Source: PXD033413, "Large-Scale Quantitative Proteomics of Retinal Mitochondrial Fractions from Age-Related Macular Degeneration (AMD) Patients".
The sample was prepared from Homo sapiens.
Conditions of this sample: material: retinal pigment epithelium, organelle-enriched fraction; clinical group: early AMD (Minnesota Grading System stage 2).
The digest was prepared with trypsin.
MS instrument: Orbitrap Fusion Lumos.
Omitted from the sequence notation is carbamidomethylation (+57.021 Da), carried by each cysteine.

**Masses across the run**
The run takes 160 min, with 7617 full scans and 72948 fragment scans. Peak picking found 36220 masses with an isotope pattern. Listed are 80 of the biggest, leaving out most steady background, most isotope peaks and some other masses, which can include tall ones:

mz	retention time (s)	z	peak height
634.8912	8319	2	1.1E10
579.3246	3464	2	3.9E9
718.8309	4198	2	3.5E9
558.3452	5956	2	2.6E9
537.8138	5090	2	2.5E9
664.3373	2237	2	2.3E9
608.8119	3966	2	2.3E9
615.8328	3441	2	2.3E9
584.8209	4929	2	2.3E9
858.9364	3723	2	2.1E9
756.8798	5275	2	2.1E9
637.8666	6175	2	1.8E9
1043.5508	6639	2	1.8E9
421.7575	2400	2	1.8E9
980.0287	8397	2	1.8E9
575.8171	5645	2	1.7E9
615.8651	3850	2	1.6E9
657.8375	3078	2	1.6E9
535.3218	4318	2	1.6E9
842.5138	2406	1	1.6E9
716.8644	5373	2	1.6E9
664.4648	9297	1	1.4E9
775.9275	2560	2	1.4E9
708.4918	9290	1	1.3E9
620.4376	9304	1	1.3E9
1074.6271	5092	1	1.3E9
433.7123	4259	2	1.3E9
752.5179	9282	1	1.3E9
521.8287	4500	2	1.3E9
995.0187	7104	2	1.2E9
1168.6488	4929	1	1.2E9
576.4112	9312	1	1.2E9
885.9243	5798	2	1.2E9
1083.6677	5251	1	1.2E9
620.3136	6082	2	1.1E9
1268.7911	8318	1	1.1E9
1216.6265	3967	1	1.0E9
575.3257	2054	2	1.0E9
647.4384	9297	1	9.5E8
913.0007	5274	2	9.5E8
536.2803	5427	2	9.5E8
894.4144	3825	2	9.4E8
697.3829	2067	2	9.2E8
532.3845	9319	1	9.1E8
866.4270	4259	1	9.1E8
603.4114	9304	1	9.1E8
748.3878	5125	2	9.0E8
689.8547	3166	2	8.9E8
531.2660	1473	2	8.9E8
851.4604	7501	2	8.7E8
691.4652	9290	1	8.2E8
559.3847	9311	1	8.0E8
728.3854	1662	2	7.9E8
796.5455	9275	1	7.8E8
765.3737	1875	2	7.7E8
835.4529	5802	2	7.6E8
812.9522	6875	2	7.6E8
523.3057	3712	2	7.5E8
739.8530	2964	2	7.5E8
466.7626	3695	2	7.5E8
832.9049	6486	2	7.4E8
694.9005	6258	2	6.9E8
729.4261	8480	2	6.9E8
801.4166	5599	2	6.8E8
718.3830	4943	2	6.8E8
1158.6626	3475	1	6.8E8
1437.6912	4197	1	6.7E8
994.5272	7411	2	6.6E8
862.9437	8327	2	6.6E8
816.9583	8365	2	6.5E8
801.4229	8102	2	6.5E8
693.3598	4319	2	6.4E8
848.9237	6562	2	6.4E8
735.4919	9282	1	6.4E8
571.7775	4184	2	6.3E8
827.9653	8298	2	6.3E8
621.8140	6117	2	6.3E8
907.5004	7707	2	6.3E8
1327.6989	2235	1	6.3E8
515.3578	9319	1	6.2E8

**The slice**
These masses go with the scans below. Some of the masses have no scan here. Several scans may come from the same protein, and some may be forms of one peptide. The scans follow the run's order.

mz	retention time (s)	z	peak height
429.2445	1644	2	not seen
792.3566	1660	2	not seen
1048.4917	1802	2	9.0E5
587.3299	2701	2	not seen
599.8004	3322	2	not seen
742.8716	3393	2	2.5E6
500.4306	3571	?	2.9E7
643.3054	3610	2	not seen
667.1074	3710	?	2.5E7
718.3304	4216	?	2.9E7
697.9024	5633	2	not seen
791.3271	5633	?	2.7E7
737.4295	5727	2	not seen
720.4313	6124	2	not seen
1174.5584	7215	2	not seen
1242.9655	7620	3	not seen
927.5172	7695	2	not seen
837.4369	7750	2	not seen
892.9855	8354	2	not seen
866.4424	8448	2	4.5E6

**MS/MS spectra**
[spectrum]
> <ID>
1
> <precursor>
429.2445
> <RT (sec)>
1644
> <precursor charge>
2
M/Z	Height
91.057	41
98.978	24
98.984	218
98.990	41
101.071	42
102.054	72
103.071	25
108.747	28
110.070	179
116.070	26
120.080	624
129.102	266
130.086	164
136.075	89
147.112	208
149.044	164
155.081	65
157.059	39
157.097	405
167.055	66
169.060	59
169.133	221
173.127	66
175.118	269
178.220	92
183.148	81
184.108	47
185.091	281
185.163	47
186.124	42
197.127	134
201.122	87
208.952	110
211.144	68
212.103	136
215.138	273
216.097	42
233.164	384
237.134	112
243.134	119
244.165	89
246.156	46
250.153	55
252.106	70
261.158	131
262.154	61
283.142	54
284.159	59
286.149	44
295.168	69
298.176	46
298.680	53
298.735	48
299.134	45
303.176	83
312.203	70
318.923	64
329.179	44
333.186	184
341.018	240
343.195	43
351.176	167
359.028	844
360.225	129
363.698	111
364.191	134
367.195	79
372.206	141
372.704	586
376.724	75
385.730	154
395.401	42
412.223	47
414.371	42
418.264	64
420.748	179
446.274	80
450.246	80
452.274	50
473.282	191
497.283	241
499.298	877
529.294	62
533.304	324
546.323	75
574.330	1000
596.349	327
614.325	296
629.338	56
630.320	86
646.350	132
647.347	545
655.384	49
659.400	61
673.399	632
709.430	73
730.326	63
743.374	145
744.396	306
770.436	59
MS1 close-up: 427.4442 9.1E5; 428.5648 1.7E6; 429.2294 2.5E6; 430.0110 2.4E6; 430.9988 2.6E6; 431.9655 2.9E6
Proposed sequence: LPNSIASR
P(correct): 99%
Ions assigned:
y7++ 372.704
y6 647.347
b6 596.349
y5 533.304
y7 744.396
y1 175.118
y3 333.186
y7-NH3++ 364.191
y7-H2O++ 363.698
y6-NH3 630.320
a2 183.148
y4 446.274
b2 211.144
y2 262.154
y6-H2O 629.338
b4 412.223
int(PNS) 299.134

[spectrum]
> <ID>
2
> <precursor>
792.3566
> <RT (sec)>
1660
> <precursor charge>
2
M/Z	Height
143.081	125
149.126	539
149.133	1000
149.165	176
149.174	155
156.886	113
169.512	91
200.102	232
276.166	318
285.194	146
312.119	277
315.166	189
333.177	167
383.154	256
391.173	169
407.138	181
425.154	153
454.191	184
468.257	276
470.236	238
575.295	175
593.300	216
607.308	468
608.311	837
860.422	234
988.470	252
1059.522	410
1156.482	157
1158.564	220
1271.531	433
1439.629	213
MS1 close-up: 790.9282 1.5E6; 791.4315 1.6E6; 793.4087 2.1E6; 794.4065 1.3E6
Proposed sequence: AAGIDEQENWHEGK
P(correct): 90%
Ions assigned:
y10 1271.531
y4 470.236
b3 200.102
y3-H2O 315.166
y3 333.177
y9 1156.482
b2 143.081

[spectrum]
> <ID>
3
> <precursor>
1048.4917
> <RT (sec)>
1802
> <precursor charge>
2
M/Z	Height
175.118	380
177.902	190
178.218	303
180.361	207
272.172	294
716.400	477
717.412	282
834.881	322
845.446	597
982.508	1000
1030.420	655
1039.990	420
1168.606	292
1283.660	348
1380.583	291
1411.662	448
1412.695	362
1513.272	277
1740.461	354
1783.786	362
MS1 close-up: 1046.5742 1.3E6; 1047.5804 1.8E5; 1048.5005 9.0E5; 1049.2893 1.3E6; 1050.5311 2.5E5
Against scan 2, the neutral mass is about 512.27 Da heavier. Shifted by that mass: scan 2's y3 to 845.446 (y7 here), y4 to 982.508 (y8 here), y10 to 1783.786 (y14 here).
Proposed sequence: AAGIDEQENWHEGKENIR
P(correct): 90%
Ions assigned:
y8 982.508
y7 845.446
y6 716.400
y11 1411.662
parent-NH3++ 1039.990
y1 175.118
y14 1783.786
y13++ 834.881
y9 1168.606
b12 1380.583

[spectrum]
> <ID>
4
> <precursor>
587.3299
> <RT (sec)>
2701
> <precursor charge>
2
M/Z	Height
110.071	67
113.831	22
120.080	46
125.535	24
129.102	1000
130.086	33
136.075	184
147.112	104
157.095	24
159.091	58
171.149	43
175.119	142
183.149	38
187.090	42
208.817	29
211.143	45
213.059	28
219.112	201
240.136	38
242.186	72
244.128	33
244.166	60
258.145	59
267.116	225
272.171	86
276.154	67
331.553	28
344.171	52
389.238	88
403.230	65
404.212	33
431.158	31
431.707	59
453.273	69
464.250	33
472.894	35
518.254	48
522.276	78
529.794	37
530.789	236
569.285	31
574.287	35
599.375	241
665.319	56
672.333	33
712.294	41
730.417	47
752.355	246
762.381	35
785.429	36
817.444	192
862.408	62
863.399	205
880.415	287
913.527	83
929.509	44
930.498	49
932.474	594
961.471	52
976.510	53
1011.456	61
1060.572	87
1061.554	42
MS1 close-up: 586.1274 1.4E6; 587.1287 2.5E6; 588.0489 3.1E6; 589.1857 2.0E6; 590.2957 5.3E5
Proposed sequence: IKDSMPLLEK
P(correct): 99%
Ions assigned:
y1-H2O 129.102
y8 932.474
y5 599.375
y9++ 530.789
y7 817.444
y1 147.112
y3 389.238
y9 1060.572
y9-NH3++ 522.276
b2 242.186
int(PLLE) 453.273
y2 276.154
y2-H2O 258.145
y6 730.417
b7 785.429
y1-NH3 130.086
b6 672.333
int(DSMP) 431.158
Apparently also in the isolation window: YMQSFDVER/2 at m/z 587.76, with y1 175.119, y3 403.230, y4 518.254, y6 752.355, y7 880.415, y8 1011.456

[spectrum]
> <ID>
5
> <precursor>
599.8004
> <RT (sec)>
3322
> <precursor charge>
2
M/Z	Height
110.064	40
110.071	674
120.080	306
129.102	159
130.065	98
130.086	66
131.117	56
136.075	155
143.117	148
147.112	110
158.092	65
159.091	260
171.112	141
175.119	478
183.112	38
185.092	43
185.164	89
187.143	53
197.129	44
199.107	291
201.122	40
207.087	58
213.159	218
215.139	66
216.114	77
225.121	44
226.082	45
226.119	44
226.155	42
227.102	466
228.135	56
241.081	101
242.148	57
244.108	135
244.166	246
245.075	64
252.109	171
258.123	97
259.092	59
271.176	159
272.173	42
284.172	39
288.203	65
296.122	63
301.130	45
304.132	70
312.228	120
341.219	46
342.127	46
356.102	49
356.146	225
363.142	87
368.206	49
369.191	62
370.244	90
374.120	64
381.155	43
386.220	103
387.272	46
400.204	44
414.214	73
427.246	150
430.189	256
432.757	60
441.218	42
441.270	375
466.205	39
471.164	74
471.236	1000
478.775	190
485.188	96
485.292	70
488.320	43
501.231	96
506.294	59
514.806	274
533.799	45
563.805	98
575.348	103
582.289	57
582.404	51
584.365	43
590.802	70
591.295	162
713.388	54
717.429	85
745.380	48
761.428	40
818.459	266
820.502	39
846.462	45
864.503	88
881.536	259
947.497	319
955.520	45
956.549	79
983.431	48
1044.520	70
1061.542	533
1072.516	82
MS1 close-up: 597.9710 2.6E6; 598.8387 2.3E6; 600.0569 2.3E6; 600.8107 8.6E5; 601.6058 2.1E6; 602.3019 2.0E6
Proposed sequence: HNEGWSSLLR
P(correct): 99%
Ions assigned:
imm H 110.071
y9 1061.542
y1 175.119
y8 947.497
y7 818.459
imm W 159.091
b6++ 356.146
b2 252.109
parent-NH3++ 591.295
y2-NH3 271.176
y5 575.348
b3-H2O 363.142
parent-H2O++ 590.802
y9-NH3 1044.520
y1-NH3 158.092
y2 288.203
y4 488.320
b3 381.155
y6 761.428

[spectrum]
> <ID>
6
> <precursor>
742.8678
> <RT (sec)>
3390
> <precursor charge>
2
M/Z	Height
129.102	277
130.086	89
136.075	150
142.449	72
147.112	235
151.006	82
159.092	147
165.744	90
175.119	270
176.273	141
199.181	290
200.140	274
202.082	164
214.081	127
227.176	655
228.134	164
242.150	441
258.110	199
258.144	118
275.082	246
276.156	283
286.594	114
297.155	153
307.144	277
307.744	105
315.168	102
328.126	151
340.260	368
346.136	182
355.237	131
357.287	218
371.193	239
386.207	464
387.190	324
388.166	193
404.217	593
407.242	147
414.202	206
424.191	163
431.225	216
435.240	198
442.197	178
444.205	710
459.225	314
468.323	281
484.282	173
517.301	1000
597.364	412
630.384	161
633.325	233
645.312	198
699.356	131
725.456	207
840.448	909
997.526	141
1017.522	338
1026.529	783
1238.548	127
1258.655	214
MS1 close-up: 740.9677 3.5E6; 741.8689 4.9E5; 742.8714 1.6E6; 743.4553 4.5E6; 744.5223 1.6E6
Proposed sequence: GSSNLWVPSIHCK
P(correct): 99%
Ions assigned:
y7 840.448
y8 1026.529
y3 444.205
b5 459.225
y2 307.144
y6++ 371.193
y1 147.112
b6 645.312
int(PSIH) 435.240
b4 346.136
b5-NH3 442.197
b4-H2O 328.126
imm W 159.092
b3-H2O 214.081
int(SNL) 315.168
y1-NH3 130.086

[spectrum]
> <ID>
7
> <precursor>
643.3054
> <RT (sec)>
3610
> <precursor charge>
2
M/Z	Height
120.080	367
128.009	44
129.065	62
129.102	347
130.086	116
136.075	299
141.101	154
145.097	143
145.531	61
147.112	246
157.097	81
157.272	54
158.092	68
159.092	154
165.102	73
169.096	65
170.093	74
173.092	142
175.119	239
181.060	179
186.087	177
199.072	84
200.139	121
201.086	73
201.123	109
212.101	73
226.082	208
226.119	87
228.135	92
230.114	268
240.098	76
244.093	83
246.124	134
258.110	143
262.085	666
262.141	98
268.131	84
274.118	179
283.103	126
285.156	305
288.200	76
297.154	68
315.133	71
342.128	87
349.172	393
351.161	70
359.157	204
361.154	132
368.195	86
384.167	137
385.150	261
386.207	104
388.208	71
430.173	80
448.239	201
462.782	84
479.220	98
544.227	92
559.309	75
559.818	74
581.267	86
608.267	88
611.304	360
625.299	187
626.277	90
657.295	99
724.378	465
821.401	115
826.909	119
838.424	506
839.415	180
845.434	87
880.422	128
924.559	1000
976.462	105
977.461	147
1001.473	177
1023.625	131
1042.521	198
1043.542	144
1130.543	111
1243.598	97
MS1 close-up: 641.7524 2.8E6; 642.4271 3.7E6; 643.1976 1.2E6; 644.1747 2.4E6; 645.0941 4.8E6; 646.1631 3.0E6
Proposed sequence: ENGFNIYVSDK
P(correct): 99%
Ions assigned:
y7 838.424
y6 724.378
y3 349.172
imm F 120.080
y5 611.304
y1-H2O 129.102
imm Y 136.075
y1 147.112
b2-H2O 226.082
y4 448.239
y9 1042.521
b3-H2O 283.103
y1-NH3 130.086
y7-NH3 821.401
b6-H2O 657.295
y2 262.141
b2 244.093
b4-H2O 430.173
y5-H2O++ 297.154

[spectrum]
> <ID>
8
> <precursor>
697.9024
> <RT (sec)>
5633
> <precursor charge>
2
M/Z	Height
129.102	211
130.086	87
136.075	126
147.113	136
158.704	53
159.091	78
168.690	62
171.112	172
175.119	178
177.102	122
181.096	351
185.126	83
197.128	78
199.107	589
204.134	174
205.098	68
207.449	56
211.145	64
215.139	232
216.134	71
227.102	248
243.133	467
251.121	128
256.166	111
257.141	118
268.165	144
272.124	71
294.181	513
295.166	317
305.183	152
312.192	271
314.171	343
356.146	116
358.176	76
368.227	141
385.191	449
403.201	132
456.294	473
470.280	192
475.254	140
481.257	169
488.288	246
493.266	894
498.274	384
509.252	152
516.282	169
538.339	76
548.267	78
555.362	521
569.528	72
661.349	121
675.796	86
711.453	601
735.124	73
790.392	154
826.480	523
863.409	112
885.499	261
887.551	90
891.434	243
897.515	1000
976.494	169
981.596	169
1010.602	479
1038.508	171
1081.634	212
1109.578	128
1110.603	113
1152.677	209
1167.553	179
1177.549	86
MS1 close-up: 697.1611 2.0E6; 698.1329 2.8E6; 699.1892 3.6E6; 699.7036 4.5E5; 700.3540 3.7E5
Proposed sequence: LEAALADGVPVALR
P(correct): 99%
Ions assigned:
y9 897.515
y7 711.453
y8 826.480
y5 555.362
y10 1010.602
b2 243.133
b3 314.171
a2 215.139
y11 1081.634
y12 1152.677
y1 175.119
int(PVA) 268.165
int(AAL) 256.166
y5-NH3 538.339
int(EAA) 272.124

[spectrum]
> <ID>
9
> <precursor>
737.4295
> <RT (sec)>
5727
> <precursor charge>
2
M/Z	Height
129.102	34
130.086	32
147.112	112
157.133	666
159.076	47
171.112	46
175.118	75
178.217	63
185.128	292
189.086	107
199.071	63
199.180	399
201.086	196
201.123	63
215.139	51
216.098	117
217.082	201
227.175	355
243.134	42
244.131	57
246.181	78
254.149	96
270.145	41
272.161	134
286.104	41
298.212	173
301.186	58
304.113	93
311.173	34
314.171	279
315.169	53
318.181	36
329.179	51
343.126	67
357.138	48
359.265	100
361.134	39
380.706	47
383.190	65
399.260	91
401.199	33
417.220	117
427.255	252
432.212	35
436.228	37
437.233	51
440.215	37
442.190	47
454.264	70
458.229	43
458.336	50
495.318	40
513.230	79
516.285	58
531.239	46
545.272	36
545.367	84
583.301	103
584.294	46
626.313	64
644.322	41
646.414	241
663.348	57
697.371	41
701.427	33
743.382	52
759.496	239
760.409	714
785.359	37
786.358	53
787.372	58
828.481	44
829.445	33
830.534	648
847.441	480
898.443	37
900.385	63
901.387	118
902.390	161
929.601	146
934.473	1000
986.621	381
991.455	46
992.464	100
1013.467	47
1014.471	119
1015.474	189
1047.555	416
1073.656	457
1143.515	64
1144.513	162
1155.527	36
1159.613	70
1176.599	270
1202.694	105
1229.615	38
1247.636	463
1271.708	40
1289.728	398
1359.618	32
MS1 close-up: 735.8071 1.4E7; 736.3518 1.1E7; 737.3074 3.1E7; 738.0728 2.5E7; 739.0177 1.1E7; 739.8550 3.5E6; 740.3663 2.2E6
Proposed sequence: AISESGVALTSVLVK
P(correct): 99%
Ions assigned:
a2 157.133
y8 830.534
y11 1073.656
y13 1289.728
y10 986.621
b2 185.128
y6 646.414
y7 759.496
y9 929.601
b3 272.161
y1 147.112
y12 1202.694
y3 359.265
b3-H2O 254.149
int(SES) 304.113
int(SVLV) 399.260
y5 545.367
y2 246.181
b4-H2O 383.190
b7-H2O 626.313
int(SGV) 244.131
y4 458.336
int(SES-H2O) 286.104
b7 644.322
y13-H2O 1271.708
int(SESG) 361.134
y1-H2O 129.102
b4 401.199
y1-NH3 130.086
Apparently also in the isolation window: TGGLEIDSDFGGFR/2 at m/z 735.85, with b2 159.076, y1 175.118, b3 216.098, b4 329.179, y4 436.228, y5 583.301, y7 785.359, y8 900.385, y9 1013.467

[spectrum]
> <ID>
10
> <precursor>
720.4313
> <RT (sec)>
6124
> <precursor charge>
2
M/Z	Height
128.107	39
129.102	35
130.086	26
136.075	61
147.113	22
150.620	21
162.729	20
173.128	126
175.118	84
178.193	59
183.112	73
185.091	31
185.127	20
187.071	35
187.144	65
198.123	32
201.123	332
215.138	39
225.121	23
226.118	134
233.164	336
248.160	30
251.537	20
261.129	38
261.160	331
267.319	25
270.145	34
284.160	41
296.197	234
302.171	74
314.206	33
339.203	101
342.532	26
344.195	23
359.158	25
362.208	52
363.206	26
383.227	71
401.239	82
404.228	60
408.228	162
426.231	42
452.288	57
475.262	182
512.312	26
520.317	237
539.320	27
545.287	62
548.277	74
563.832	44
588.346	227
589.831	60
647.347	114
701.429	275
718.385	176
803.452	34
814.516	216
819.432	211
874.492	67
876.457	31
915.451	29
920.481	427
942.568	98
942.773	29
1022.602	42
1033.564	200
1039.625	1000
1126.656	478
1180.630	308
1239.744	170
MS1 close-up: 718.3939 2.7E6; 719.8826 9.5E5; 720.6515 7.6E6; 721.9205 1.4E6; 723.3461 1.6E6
Proposed sequence: VTISPQLLLATQR
P(correct): 99%
Ions assigned:
y9 1039.625
y10 1126.656
b2 201.123
y6 701.429
y9++ 520.317
b3-H2O 296.197
y5 588.346
y7 814.516
y4 475.262
y11 1239.744
int(PQ) 226.118
a2 173.128
int(PQL) 339.203
y8 942.568
y1 175.118
b4 401.239
int(TIS) 302.171
b2-H2O 183.112
b4-H2O 383.227
int(TI-CO) 187.144
y3 404.228
int(PQLL) 452.288
y10++ 563.832
y9-NH3 1022.602
int(TIS-H2O) 284.160
int(TI) 215.138
b3 314.206
int(PQ-CO) 198.123
int(SP) 185.091
int(LA) 185.127

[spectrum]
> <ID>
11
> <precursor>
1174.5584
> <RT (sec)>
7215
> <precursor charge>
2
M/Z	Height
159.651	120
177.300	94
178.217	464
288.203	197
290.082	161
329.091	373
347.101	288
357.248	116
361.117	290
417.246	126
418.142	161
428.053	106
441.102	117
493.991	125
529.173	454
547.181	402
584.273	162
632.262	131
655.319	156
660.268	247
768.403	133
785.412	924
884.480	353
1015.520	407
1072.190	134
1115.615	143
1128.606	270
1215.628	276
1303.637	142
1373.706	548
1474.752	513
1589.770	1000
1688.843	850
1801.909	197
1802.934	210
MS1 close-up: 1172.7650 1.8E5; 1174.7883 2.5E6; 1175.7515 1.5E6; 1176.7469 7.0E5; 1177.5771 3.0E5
Proposed sequence: EGCEAIVDTGTSLMVGPVDEVR(me)
P(correct): 65%
Could also be: EGCEAIVDTGTSLMVGPVDE(me)VR (20%)
Ions assigned for the leading candidate:
y15 1589.770
y7 785.412
y16 1688.843
y13 1373.706
y14 1474.752
b5-H2O 529.173
y9 1015.520
b5 547.181
b3-H2O 329.091
y8 884.480
int(CEA) 361.117
b3 347.101
y11 1215.628
y10 1128.606
b6 660.268
y2 288.203
int(CE) 290.082
y3 417.246

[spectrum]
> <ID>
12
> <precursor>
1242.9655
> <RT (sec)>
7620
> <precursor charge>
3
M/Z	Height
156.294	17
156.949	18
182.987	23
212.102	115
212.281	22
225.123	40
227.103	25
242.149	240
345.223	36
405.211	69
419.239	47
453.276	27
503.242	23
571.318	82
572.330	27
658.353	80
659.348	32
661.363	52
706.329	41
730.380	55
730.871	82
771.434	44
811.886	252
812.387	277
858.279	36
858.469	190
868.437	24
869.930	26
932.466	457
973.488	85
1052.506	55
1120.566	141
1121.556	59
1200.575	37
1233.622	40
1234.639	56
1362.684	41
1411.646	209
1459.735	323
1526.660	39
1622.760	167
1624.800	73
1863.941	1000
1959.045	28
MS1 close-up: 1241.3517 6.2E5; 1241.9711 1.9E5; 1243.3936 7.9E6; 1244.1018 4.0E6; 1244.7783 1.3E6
Proposed sequence: none found

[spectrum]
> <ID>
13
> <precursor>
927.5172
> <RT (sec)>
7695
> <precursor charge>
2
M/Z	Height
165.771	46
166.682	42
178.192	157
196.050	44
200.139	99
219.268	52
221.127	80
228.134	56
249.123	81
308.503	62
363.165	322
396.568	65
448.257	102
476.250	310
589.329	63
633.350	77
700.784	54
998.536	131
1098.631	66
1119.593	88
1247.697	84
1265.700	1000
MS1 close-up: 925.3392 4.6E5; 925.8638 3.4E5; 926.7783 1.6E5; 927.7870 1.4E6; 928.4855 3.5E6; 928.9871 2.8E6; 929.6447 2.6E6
Proposed sequence: TFNLIPAVGLNVHSMLK
P(correct): 90%
Ions assigned:
y12 1265.700
b3 363.165
b4 476.250
y9 998.536
a4 448.257
int(NL-CO) 200.139
y12-H2O 1247.697
b2 249.123
a2 221.127
y12++ 633.350
b5 589.329
int(NL) 228.134

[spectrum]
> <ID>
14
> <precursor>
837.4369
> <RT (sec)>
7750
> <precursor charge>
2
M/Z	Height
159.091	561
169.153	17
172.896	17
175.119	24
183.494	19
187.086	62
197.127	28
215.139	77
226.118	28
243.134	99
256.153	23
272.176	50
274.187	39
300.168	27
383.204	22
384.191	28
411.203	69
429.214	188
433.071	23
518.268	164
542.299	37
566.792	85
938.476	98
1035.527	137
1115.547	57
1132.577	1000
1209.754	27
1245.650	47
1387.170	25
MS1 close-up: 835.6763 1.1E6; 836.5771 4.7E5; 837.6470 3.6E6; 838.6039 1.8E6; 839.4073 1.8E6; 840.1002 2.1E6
Proposed sequence: EIWLPPPQFYEVR
P(correct): 99%
Ions assigned:
y9 1132.577
imm W 159.091
b3 429.214
y8++ 518.268
y8 1035.527
b2 243.134
y7 938.476
y9++ 566.792
a2 215.139
b3-H2O 411.203
y9-NH3 1115.547
int(IW-CO) 272.176
y10 1245.650
y2 274.187
b4 542.299
int(PQ) 226.118
int(IW) 300.168
y1 175.119

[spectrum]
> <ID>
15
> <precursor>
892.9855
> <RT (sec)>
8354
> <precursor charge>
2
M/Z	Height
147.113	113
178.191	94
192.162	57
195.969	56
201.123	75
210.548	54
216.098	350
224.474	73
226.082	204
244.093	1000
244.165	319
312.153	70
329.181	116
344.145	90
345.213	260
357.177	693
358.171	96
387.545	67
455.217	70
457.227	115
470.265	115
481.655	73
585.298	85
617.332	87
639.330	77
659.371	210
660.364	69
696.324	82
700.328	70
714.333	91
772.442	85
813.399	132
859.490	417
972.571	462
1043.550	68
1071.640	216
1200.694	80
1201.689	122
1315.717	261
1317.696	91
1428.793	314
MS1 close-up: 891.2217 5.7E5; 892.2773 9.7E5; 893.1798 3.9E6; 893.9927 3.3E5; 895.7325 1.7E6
Proposed sequence: NEILDEVISLSQVTPK
P(correct): 99%
Ions assigned:
b2 244.093
b3 357.177
y9 972.571
y8 859.490
a2 216.098
y2 244.165
y13 1428.793
y12 1315.717
y3 345.213
y10 1071.640
y6 659.371
b2-H2O 226.082
b7 813.399
a3 329.181
int(LDEV) 457.227
b4 470.265
y1 147.113
b6 714.333
int(DEV) 344.145
b6-H2O 696.324
y11 1200.694
int(IS) 201.123

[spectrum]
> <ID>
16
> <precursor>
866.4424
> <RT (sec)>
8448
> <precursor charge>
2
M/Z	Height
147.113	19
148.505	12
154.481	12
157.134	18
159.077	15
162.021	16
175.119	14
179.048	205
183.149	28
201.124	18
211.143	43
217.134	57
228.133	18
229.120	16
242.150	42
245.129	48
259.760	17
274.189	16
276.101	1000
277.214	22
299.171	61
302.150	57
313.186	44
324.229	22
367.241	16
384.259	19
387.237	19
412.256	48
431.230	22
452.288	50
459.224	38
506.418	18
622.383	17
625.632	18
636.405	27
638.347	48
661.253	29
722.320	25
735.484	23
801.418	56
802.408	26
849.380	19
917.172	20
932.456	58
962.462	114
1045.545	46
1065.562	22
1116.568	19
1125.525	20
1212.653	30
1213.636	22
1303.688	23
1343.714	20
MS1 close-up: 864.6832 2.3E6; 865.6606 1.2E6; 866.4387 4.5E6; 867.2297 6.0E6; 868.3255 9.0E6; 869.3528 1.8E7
Proposed sequence: AIGAVPLIQGEYMIPC
P(correct): 99%
Ions assigned:
y2 276.101
y1 179.048
int(IQG) 299.171
int(PLIQ) 452.288
int(PLIQGE) 638.347
b5 412.256
b4 313.186
int(PL) 211.143
b3 242.150
b12 1212.653
int(PL-CO) 183.149
b8 735.484
int(PLI) 324.229
b13 1343.714
a5 384.259
int(GAV) 228.133
a2 157.134
b7 622.383

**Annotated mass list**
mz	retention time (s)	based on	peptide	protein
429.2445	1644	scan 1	LPNSIASR	TTC7A
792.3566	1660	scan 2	AAGIDEQENWHEGK	LAP3
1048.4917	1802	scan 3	AAGIDEQENWHEGKENIR	LAP3
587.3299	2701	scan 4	IKDSMPLLEK	TTC7A
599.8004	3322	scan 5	HNEGWSSLLR	GALNT10
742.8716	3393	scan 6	GSSNLWVPSIHCK	CTSD
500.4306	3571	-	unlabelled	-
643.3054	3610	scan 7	ENGFNIYVSDK	GALNT10
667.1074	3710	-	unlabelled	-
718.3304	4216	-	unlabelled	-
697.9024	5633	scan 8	LEAALADGVPVALR	AP5B1
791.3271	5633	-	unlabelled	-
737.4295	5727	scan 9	AISESGVALTSVLVK	CES1 (or a close relative)
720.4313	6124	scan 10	VTISPQLLLATQR	CNNM3
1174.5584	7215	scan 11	EGCEAIVDTGTSLMVGPVDEVR(me) (site uncertain)	CTSD
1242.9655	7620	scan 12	unlabelled	-
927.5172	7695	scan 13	TFNLIPAVGLNVHSMLK	MRPL4
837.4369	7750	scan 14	EIWLPPPQFYEVR	NUDT19
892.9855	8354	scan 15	NEILDEVISLSQVTPK	OPA1
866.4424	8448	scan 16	AIGAVPLIQGEYMIPC	CTSD

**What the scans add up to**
- Scans 1 and 4: 2 peptides of Tetratricopeptide repeat protein 7A (TTC7A, Q9ULT0). These scans cover residues 85-94 and 179-186 of its 858 residues.
- Scans 2 and 3: 2 peptides of Cytosol aminopeptidase (LAP3, P28838). These scans cover residues 105-122 of its 519 residues.
- Scans 5 and 7: 2 peptides of Polypeptide N-acetylgalactosaminyltransferase 10 (GALNT10, Q86SR1). These scans cover residues 110-120 and 154-163 of its 603 residues.
- Scans 6, 11 and 16: 3 peptides of Cathepsin D (CTSD, P07339). These scans cover residues 99-111, 288-309 and 314-329 of its 412 residues.